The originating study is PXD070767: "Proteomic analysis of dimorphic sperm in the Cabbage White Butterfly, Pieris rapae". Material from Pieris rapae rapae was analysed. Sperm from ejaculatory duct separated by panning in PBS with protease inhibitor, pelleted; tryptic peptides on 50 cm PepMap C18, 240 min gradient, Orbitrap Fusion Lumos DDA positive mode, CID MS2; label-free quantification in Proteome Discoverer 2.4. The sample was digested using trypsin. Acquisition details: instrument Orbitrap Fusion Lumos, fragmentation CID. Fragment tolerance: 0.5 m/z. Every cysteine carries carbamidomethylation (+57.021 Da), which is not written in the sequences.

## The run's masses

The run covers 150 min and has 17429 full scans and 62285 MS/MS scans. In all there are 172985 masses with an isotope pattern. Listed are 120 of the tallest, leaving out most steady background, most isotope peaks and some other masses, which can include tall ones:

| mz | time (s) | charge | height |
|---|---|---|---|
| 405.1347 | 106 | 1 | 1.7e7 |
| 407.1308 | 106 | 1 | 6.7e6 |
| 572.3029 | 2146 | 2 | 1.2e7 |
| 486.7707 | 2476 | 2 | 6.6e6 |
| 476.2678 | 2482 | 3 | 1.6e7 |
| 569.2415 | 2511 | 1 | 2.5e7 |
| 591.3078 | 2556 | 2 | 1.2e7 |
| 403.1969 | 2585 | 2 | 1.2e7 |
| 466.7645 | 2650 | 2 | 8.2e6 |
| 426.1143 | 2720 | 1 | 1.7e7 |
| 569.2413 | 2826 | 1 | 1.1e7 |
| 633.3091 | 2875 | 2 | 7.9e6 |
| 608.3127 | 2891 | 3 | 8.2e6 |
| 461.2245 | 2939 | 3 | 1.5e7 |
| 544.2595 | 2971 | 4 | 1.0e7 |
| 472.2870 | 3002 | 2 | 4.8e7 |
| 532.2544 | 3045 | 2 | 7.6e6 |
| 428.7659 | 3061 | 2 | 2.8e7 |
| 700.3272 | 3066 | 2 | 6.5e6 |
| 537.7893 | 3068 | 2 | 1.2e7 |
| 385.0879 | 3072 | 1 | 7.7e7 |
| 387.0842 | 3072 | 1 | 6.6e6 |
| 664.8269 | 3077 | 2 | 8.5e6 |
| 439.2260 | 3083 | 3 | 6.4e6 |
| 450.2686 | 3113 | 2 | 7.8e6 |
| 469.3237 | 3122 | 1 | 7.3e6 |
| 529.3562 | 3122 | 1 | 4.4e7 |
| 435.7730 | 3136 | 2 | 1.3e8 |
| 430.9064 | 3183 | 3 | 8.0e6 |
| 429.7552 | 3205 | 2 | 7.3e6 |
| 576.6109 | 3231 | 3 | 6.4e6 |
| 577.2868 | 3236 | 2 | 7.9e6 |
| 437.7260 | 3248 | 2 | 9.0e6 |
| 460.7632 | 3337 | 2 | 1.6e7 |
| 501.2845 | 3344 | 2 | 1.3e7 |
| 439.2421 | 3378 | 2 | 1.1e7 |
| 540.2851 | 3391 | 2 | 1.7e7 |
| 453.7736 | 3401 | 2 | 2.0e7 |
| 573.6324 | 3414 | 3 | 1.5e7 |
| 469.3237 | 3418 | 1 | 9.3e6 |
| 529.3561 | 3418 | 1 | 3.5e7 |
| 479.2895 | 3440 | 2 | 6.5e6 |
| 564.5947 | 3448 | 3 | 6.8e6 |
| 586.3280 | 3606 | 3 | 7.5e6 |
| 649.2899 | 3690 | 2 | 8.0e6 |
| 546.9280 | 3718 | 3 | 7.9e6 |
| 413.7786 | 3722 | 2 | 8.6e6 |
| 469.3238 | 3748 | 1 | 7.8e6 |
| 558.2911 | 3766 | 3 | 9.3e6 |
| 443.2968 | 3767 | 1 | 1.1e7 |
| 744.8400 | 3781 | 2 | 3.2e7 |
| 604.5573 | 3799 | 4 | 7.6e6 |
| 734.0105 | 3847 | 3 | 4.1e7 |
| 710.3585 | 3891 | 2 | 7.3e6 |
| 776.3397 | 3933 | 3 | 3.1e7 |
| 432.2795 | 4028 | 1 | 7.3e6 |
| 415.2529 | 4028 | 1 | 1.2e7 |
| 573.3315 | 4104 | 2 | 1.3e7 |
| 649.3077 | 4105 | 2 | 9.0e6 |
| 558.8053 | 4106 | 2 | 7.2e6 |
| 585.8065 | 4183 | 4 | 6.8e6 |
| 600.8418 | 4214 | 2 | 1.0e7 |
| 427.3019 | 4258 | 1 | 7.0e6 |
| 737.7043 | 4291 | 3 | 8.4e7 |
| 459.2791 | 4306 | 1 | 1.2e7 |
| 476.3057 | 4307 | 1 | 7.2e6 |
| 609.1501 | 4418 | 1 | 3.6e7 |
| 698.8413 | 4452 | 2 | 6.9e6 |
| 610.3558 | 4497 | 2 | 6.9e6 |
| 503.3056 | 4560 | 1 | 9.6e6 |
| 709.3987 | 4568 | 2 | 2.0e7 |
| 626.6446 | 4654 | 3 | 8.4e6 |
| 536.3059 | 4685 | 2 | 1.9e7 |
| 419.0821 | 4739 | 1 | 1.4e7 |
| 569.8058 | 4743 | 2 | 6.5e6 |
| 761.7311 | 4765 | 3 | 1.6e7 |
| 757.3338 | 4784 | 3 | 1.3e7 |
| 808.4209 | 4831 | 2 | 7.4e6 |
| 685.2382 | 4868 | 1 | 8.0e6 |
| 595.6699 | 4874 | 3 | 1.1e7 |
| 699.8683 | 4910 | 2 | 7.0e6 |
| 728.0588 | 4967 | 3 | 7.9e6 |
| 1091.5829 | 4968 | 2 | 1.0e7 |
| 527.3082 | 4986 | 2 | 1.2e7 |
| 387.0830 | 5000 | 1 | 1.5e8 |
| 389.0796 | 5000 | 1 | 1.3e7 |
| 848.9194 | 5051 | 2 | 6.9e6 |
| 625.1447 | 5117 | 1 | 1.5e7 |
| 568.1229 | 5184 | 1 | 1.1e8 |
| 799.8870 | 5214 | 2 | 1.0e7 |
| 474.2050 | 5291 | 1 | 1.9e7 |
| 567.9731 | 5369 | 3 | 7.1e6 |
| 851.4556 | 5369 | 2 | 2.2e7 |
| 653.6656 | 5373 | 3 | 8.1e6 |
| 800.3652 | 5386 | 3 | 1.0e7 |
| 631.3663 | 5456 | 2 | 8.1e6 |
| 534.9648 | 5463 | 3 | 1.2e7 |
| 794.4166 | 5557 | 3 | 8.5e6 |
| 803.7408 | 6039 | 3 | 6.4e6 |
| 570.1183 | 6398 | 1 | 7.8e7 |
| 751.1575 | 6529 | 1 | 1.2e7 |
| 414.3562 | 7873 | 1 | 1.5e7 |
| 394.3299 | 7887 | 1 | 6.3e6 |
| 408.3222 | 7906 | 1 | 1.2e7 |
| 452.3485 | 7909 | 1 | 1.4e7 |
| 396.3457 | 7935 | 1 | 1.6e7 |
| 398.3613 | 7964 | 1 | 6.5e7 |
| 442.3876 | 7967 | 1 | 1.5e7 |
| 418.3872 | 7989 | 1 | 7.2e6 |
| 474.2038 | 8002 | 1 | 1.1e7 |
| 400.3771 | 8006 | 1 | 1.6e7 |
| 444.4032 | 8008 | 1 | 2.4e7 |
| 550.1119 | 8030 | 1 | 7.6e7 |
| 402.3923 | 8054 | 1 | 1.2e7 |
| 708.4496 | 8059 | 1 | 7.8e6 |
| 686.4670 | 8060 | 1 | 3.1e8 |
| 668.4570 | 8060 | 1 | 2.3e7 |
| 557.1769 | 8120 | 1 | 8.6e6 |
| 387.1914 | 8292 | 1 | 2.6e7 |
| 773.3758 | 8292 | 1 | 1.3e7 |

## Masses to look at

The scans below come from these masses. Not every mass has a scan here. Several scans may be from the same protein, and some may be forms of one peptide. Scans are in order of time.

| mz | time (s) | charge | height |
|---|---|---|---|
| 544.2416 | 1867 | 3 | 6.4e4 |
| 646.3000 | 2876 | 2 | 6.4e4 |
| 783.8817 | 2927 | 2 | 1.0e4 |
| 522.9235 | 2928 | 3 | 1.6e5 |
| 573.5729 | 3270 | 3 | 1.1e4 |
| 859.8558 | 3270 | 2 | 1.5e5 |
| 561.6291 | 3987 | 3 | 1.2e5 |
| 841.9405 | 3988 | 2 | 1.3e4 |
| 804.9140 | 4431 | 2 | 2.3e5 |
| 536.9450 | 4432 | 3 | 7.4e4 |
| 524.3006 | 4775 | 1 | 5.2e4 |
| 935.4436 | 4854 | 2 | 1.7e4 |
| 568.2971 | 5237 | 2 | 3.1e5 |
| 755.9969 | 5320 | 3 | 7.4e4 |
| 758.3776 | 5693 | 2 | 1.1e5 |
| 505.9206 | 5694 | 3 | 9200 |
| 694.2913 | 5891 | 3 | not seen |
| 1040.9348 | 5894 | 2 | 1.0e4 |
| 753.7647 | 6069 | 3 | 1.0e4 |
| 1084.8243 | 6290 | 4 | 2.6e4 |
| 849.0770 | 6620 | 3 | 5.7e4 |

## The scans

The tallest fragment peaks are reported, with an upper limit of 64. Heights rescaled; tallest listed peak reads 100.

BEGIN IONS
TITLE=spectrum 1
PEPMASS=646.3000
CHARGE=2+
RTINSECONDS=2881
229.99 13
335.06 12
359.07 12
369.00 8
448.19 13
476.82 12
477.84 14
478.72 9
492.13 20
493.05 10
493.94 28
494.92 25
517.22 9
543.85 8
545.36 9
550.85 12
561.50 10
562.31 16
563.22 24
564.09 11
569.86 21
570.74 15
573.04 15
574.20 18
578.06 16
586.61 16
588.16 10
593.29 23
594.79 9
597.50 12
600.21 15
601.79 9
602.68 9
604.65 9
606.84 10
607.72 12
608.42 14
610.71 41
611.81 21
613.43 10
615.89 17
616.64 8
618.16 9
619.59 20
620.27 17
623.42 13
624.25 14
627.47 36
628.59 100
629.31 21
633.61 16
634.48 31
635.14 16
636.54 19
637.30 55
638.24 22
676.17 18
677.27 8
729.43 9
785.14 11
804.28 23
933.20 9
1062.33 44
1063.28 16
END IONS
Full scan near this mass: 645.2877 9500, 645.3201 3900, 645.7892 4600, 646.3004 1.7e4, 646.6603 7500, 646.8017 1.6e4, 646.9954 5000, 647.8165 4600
Peak annotations:
y2	335.06
y3	448.19
y4	563.22
y5	676.17
y6	804.28
y7	933.20
y8	1062.33
b2	229.99
b3	359.07
precursor-H2O++	637.30
y4 iso1	564.09
y5 iso1	677.27
y8 iso1	1063.28
Top hit: TQEEQLDICR
Est. probability: 99%
Source protein: Malic enzyme (PIBRA_LOCUS2015, A0A9P0T4K6, Pieris brassicae)

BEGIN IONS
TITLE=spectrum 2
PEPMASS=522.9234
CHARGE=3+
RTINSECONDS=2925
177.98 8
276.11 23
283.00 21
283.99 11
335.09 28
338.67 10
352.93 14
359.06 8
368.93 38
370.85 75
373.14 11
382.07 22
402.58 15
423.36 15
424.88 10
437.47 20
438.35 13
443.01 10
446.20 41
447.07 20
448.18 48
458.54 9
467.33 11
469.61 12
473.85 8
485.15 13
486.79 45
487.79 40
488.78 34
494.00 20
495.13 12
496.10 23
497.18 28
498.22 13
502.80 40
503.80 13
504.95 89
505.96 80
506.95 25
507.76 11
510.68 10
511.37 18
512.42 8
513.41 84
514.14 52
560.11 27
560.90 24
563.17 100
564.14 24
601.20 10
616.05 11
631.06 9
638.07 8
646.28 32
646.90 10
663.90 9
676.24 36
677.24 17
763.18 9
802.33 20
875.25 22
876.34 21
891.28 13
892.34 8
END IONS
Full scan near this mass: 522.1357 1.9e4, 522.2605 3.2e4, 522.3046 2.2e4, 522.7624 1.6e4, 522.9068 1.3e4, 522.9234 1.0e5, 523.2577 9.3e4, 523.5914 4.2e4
Compared with scan 1, the neutral mass is about 275.16 Da heavier. Shared peaks include that scan's y2, y3, y4 and y5.
Peak annotations:
y2	335.09
y3	448.18
y4	563.17
y5	676.24
y5++	338.67
y6++	402.58
y7++	467.33
y10++	646.28
y11+++	473.85
b2	276.11
b6++	382.07
b7	891.28
b7++	446.20
b8++	502.80
b9++	560.11
b3-H2O	359.06
b6-H2O++	373.14
y4 iso1	564.14
y5 iso1	677.24
b7 iso1	892.34
Top hit: FKTQEEQLDICR
Est. probability: 99%
Source protein: Malic enzyme (PIBRA_LOCUS2015, A0A9P0T4K6, Pieris brassicae)

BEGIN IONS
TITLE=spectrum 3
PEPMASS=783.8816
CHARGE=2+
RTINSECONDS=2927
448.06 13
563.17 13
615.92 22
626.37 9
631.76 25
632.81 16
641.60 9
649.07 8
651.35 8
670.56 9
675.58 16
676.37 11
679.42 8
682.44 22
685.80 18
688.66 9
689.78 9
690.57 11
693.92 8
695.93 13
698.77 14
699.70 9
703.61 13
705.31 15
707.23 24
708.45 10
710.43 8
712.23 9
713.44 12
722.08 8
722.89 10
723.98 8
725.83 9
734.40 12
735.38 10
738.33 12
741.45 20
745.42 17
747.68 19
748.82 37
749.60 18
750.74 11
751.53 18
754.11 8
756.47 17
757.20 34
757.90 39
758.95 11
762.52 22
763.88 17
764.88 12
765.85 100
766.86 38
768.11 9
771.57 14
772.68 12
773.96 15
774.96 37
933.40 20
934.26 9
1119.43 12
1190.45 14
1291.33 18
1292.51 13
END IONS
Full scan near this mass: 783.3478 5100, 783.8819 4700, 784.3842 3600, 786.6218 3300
Compared with scan 1, this peptide measures about 275.16 Da heavier. Recurring here: that scan's y3, y4 and y7.
Peak annotations:
y3	448.06
y4	563.17
y7	933.40
y9	1190.45
y11++	710.43
b9	1119.43
b6-H2O	745.42
precursor-H2O++	774.96
y7 iso1	934.26
Top hit: FKTQEEQLDICR
Est. probability: 90%
Source protein: Malic enzyme (PIBRA_LOCUS2015, A0A9P0T4K6, Pieris brassicae)

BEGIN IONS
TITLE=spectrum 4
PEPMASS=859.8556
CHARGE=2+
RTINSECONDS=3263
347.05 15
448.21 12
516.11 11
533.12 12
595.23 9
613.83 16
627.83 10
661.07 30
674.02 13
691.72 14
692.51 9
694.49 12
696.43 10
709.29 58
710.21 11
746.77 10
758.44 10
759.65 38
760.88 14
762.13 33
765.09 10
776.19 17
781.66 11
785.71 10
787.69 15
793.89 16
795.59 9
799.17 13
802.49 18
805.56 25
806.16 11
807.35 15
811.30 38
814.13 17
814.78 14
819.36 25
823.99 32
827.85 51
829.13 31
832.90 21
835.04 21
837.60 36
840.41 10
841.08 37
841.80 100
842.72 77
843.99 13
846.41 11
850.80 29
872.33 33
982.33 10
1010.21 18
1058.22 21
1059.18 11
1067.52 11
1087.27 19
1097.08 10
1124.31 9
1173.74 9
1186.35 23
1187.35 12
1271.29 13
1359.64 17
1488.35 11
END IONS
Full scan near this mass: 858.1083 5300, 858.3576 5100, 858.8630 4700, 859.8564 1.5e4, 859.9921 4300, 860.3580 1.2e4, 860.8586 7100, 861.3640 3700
Peak annotations:
y3	347.05
y4	448.21
y5	595.23
y6	709.29
y7	872.33
y9	1058.22
y10	1186.35
y13++	759.65
y14++	823.99
b5	533.12
b6	661.07
b7	776.19
b9	1010.21
b10	1124.31
b11	1271.29
b8-H2O	829.13
precursor-H2O++	850.80
y6 iso1	710.21
y9 iso1	1059.18
y10 iso1	1187.35
Top hit: AECTAQDAYNFTDGR
Est. probability: 99%
Source protein: Malic enzyme (PIBRA_LOCUS2015, A0A9P0T4K6, Pieris brassicae)

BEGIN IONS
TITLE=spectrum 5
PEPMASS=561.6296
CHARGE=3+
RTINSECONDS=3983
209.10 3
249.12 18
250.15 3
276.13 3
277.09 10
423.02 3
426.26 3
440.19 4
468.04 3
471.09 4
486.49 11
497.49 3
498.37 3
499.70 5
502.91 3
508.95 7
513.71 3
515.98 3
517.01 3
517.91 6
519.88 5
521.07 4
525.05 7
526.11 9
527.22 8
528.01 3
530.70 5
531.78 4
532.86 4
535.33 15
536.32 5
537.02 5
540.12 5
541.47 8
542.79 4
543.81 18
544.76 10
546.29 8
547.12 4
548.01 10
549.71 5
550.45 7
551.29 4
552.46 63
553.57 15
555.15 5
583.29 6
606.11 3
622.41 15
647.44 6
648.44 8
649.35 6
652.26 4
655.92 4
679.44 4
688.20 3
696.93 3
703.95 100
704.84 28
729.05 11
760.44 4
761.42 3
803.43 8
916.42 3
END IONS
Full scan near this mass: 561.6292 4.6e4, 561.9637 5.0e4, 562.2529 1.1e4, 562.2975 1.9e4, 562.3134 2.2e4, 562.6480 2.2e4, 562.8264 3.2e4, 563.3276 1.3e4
Peak annotations:
y2	276.13
y4	546.29
y10++	622.41
y11++	703.95
b2	277.09
b3	440.19
b5	652.26
b10++	647.44
b4-H2O	535.33
a2	249.12
b4-H2O iso1	536.32
Top hit: YLYLVELQDRNEK
Est. probability: 85%
Source protein: Malic enzyme (PIBRA_LOCUS2015, A0A9P0T4K6, Pieris brassicae)

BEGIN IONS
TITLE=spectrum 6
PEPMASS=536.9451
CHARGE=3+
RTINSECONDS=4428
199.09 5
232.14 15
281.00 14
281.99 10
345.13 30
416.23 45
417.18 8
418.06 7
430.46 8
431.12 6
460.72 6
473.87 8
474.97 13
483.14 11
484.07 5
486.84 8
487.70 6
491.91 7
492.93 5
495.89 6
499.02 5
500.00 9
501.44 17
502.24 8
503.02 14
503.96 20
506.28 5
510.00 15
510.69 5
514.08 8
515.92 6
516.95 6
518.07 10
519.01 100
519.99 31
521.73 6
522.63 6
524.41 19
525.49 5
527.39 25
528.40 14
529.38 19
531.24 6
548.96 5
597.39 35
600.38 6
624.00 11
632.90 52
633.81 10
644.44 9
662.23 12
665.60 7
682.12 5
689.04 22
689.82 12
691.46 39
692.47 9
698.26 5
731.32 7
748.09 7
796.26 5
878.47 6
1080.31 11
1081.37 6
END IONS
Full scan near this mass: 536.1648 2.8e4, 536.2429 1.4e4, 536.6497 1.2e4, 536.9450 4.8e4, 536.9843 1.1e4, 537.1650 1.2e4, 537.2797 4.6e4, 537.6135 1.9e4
Peak annotations:
y2	232.14
y3	345.13
y4	416.23
y5	529.38
y6	644.44
b8	878.47
b9++	483.14
b10	1080.31
b11++	597.39
b12++	632.90
b12-H2O++	624.00
b6 or y12++	662.23
y4 iso1	417.18
b10 iso1	1081.37
Top hit: TLANYVSESDLAIGR
Est. probability: 50%
Lower-ranked matches: TLANYVSESDLALGR (50%)
Source protein: Malic enzyme (PIBRA_LOCUS2015, A0A9P0T4K6, Pieris brassicae)

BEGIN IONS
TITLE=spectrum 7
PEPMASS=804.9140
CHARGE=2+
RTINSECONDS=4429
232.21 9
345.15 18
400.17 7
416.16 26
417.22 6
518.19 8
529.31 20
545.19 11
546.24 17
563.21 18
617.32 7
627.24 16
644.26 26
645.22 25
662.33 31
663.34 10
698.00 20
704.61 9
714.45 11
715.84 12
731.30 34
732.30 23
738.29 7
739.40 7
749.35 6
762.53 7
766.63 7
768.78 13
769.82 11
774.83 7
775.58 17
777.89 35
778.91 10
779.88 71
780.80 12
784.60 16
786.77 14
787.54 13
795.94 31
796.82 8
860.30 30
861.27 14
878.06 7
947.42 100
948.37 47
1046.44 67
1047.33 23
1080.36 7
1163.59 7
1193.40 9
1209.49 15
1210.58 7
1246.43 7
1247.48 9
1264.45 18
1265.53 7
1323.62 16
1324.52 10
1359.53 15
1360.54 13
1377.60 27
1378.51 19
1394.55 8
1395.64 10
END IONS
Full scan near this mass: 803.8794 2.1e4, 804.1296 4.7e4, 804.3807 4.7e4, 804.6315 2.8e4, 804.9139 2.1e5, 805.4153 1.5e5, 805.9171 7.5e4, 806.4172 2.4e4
Peak annotations:
y2	232.21
y3	345.15
y4	416.16
y5	529.31
y7	731.30
y8	860.30
y9	947.42
y10	1046.44
y11	1209.49
y12	1323.62
y13	1394.55
y13++	698.00
b4	400.17
b5	563.21
b7	749.35
b10	1080.36
b11	1193.40
b12	1264.45
b13	1377.60
y6-NH3	627.24
b5-H2O	545.19
b5-NH3	546.24
b12-H2O	1246.43
b12-NH3	1247.48
b13-H2O	1359.53
y6 or b6-H2O	644.26
b6 or y12++	662.33
precursor-H2O++	795.94
y4 iso1	417.22
y9 iso1	948.37
y10 iso1	1047.33
y11 iso1	1210.58
b12 iso1	1265.53
y12 iso1	1324.52
b13 iso1	1378.51
Top hit: TLANYVSESDLAIGR
Est. probability: 50%
Lower-ranked matches: TLANYVSESDLALGR (50%)
Source protein: Malic enzyme (PIBRA_LOCUS2015, A0A9P0T4K6, Pieris brassicae)

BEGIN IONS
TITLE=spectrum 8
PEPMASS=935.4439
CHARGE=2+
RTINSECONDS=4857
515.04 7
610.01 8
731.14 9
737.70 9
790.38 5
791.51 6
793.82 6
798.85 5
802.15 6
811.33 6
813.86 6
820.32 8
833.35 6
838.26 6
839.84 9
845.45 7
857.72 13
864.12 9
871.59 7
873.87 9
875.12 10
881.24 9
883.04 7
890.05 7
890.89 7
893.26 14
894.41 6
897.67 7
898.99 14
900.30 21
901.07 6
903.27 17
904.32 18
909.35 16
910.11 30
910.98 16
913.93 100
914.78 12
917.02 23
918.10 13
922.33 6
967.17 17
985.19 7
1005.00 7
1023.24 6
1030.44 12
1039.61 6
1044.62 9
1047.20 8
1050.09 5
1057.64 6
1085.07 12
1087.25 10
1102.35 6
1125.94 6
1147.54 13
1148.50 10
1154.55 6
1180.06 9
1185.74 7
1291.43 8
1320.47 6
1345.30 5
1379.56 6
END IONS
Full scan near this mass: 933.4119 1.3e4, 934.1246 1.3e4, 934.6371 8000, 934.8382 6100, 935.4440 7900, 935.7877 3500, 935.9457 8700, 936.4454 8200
Peak annotations:
y5	610.01
y8	903.27
y10	1147.54
y12	1291.43
y15++	798.85
b8	820.32
b9	967.17
b8-H2O	802.15
y10 iso1	1148.50
Top hit: CIFASGSPFPPVQYDGK
Est. probability: 90%
Source protein: Malic enzyme (PIBRA_LOCUS2015, A0A9P0T4K6, Pieris brassicae)

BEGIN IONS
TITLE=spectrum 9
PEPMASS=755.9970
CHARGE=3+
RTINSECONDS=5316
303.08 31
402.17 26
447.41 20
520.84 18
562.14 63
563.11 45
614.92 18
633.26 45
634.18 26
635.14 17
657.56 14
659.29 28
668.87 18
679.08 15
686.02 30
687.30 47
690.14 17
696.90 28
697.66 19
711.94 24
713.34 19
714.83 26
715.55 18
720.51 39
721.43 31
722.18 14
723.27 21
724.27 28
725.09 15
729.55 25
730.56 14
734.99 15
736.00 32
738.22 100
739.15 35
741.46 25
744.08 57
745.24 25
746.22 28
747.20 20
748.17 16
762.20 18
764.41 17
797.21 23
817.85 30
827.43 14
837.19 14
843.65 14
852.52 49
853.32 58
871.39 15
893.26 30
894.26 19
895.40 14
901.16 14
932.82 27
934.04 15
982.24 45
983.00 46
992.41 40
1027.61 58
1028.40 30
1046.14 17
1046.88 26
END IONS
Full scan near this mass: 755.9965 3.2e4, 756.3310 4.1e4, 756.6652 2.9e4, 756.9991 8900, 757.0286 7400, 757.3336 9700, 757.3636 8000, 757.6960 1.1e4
Peak annotations:
y2	303.08
y3	402.17
y4	562.14
y5	633.26
y6	762.20
y7	893.26
y8++	520.84
y13++	837.19
b6	722.18
b11++	687.30
b14++	853.32
b15++	932.82
b8 or b16++	982.24
y7 iso1	894.26
Top hit: GKEYDEFIDEFMEACVQR
Est. probability: 99%
Source protein: Malic enzyme (PIBRA_LOCUS2015, A0A9P0T4K6, Pieris brassicae)

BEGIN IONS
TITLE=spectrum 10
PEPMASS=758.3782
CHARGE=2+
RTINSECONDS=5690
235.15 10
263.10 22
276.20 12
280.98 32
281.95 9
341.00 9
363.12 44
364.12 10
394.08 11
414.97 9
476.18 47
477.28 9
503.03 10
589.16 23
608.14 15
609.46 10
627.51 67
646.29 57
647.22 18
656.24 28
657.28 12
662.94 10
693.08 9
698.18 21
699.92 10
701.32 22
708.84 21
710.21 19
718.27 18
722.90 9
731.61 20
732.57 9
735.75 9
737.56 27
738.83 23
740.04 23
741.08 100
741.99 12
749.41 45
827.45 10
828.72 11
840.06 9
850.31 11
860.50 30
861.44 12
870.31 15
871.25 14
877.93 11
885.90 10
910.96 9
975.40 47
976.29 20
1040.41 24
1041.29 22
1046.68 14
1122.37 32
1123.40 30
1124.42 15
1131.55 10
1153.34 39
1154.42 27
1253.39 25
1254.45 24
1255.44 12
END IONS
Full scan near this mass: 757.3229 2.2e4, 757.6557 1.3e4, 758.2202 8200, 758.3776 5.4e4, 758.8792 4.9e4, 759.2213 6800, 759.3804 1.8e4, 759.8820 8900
Peak annotations:
y2	276.20
y3	363.12
y4	476.18
y5	589.16
y6	646.29
y8	860.50
y9	975.40
y10	1122.37
y11	1253.39
y11++	627.51
y12++	708.84
b2	263.10
b3	394.08
b5	656.24
b7	870.31
b9	1040.41
b10	1153.34
a2	235.15
precursor-H2O++	749.41
y3 iso1	364.12
y4 iso1	477.28
y6 iso1	647.22
b5 iso1	657.28
y8 iso1	861.44
y9 iso1	976.29
b10 iso1	1154.42
y11 iso1	1254.45
Top hit: VYMFDVDGLLSTR
Est. probability: 99%
Source protein: Malic enzyme (PIBRA_LOCUS2015, A0A9P0T4K6, Pieris brassicae)

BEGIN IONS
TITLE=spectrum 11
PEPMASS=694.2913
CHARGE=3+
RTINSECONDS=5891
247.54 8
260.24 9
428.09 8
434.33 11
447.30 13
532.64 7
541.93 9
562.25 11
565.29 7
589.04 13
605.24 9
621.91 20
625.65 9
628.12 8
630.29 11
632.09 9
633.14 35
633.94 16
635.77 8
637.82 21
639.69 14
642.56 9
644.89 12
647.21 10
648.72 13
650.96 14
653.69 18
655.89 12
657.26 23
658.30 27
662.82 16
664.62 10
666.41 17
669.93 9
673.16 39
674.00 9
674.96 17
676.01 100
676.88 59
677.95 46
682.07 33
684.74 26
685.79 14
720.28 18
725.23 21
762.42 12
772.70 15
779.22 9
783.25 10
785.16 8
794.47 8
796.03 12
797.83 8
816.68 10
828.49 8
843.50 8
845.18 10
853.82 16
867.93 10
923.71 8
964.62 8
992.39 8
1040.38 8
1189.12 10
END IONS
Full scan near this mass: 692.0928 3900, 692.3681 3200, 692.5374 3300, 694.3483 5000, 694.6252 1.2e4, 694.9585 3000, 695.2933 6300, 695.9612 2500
Against scan 9, the neutral mass is about 185.12 Da lighter. Recurring here: scan 9's y4, y5 and y6.
Peak annotations:
y4	562.25
y5	633.14
y6	762.42
y7++	447.30
y8	1040.38
y12++	772.70
y13-H2O++	828.49
y5 iso1	633.94
Top hit: EYDEFIDEFMEACVQR
Est. probability: 90%
Source protein: Malic enzyme (PIBRA_LOCUS2015, A0A9P0T4K6, Pieris brassicae)

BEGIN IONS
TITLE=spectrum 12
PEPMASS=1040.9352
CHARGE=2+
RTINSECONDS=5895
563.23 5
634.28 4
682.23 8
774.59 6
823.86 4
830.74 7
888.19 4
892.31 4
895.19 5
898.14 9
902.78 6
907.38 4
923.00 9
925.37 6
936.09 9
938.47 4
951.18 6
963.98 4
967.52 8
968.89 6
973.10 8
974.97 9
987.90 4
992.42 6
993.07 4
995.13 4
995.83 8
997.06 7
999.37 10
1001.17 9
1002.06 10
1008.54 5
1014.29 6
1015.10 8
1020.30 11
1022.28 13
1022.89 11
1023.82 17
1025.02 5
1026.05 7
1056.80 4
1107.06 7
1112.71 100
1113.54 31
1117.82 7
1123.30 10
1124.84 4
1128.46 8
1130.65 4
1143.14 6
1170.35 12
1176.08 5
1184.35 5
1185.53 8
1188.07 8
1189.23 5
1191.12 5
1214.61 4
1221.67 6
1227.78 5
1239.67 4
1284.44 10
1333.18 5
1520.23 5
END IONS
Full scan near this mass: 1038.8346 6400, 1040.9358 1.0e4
Peak annotations:
y10	1284.44
b9-H2O	1170.35
Top hit: EYDEFIDEFMEACVQR
Est. probability: 60%
Source protein: Malic enzyme (PIBRA_LOCUS2015, A0A9P0T4K6, Pieris brassicae), if the peptide is right

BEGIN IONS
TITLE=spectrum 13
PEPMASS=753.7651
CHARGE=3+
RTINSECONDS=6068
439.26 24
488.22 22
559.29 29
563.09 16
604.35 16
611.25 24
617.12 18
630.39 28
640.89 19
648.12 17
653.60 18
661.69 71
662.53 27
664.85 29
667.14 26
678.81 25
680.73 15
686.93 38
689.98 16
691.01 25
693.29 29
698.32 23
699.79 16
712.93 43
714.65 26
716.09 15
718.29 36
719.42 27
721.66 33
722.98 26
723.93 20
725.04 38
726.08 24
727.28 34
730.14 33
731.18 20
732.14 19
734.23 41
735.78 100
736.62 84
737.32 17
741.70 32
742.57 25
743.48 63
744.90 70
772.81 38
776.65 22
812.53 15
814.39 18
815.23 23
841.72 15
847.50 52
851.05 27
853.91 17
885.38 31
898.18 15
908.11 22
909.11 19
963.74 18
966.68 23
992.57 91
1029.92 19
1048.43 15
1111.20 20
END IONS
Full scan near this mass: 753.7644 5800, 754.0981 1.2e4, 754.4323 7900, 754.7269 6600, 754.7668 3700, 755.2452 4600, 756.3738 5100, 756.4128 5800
Peak annotations:
y5	559.29
y6	630.39
y7	743.48
y8	814.39
y14++	735.78
y19++	992.57
b12++	667.14
b16++	851.05
Top hit: IYPSLSEVKEVSLAIAIEVAK
Est. probability: 90%
Source protein: Malic enzyme (PIBRA_LOCUS2015, A0A9P0T4K6, Pieris brassicae)

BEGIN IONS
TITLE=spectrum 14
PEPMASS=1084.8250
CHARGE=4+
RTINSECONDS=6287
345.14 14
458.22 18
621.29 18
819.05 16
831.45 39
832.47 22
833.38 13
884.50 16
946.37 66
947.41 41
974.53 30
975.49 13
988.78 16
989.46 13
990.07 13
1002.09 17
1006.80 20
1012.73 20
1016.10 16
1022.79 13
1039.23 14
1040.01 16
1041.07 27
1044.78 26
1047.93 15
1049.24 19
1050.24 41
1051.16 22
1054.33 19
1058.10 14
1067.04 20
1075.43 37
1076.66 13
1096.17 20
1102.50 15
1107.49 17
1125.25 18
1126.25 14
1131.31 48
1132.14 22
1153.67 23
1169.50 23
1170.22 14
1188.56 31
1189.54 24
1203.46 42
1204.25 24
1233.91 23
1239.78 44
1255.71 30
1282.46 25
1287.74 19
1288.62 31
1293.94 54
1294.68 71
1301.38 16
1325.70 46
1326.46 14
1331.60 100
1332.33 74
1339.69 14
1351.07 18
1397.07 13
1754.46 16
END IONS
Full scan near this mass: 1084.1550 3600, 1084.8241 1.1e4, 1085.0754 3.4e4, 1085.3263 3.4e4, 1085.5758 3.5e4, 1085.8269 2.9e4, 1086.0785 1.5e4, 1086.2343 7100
Peak annotations:
y3	345.14
y4	458.22
y5	621.29
y7	831.45
y8	946.37
y9	1075.43
y10	1188.56
y18++	1016.10
b18++	989.46
b19++	1040.01
b20++	1096.17
b21++	1153.67
b22++	1203.46
b24++	1282.46
b25++	1339.69
b26++	1397.07
b28+++	1012.73
b29+++	1050.24
b35+++	1293.94
b36+++	1331.60
y7 iso1	832.47
y8 iso1	947.41
y10 iso1	1189.54
Top hit: LSLYTALAGIKPHQCLPITLDVGTDNQDLLEDPLYIGLR
Est. probability: 99%
Source protein: Malic enzyme (PIBRA_LOCUS2015, A0A9P0T4K6, Pieris brassicae)

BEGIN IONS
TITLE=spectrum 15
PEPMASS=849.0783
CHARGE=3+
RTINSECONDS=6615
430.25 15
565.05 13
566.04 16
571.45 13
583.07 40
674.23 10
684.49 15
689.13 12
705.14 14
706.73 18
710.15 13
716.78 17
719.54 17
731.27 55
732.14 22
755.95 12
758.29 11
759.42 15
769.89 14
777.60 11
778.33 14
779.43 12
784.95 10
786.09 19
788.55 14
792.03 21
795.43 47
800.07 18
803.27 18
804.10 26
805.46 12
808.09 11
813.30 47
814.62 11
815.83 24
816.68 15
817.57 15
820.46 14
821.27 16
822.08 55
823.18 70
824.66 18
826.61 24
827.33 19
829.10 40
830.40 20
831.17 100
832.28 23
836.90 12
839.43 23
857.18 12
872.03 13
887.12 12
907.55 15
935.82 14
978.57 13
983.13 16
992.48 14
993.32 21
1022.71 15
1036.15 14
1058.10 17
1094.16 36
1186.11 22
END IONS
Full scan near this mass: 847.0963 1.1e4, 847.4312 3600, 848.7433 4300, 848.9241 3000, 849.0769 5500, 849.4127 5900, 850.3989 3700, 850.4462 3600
Peak annotations:
y4	430.25
y6	674.23
y7	731.27
b15++	822.08
b16++	872.03
b17++	907.55
b18++	935.82
b19++	992.48
b20++	1058.10
b15-H2O++	813.30
y7 iso1	732.14
Top hit: YCTFNDDIQGTASVAVAGLMAAIR isolated at M+1
Est. probability: 80%
Source protein: Malic enzyme (PIBRA_LOCUS2015, A0A9P0T4K6, Pieris brassicae), if the peptide is right

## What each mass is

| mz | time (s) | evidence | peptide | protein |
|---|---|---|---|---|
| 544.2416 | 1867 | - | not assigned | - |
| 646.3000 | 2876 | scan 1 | TQEEQLDICR | Malic enzyme (A0A9P0T4K6) |
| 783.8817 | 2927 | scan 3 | FKTQEEQLDICR | Malic enzyme (A0A9P0T4K6) |
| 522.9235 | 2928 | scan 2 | FKTQEEQLDICR | Malic enzyme (A0A9P0T4K6) |
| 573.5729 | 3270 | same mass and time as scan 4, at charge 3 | AECTAQDAYNFTDGR | Malic enzyme (A0A9P0T4K6) |
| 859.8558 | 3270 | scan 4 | AECTAQDAYNFTDGR | Malic enzyme (A0A9P0T4K6) |
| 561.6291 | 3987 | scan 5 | YLYLVELQDRNEK | Malic enzyme (A0A9P0T4K6) |
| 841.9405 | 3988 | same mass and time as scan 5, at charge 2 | YLYLVELQDRNEK | Malic enzyme (A0A9P0T4K6) |
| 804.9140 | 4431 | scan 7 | TLANYVSESDLAIGR (I or L uncertain) | Malic enzyme (A0A9P0T4K6) |
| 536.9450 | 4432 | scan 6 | TLANYVSESDLAIGR (I or L uncertain) | Malic enzyme (A0A9P0T4K6) |
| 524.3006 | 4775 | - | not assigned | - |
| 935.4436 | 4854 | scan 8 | CIFASGSPFPPVQYDGK | Malic enzyme (A0A9P0T4K6) |
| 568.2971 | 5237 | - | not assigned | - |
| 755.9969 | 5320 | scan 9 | GKEYDEFIDEFMEACVQR | Malic enzyme (A0A9P0T4K6) |
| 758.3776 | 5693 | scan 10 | VYMFDVDGLLSTR | Malic enzyme (A0A9P0T4K6) |
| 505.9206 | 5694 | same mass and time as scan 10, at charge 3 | VYMFDVDGLLSTR | Malic enzyme (A0A9P0T4K6) |
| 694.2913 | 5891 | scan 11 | EYDEFIDEFMEACVQR | Malic enzyme (A0A9P0T4K6) |
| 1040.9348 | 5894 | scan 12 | EYDEFIDEFMEACVQR (uncertain) | Malic enzyme (A0A9P0T4K6), if the peptide is right |
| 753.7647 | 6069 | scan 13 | IYPSLSEVKEVSLAIAIEVAK | Malic enzyme (A0A9P0T4K6) |
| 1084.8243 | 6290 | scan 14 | LSLYTALAGIKPHQCLPITLDVGTDNQDLLEDPLYIGLR | Malic enzyme (A0A9P0T4K6) |
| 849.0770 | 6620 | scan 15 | YCTFNDDIQGTASVAVAGLMAAIR isolated at M+1 (uncertain) | Malic enzyme (A0A9P0T4K6), if the peptide is right |

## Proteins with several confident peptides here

- Scans 1, 2, 3, 4, 5, 6, 7, 8, 9, 10, 11, 13 and 14: 11 peptides of Malic enzyme (PIBRA_LOCUS2015, A0A9P0T4K6, Pieris brassicae). These scans cover residues 91-102, 115-127, 217-255, 261-278, 374-386, 457-488 and 527-562 of its 1175 residues. Scans 12 and 15 may belong here too.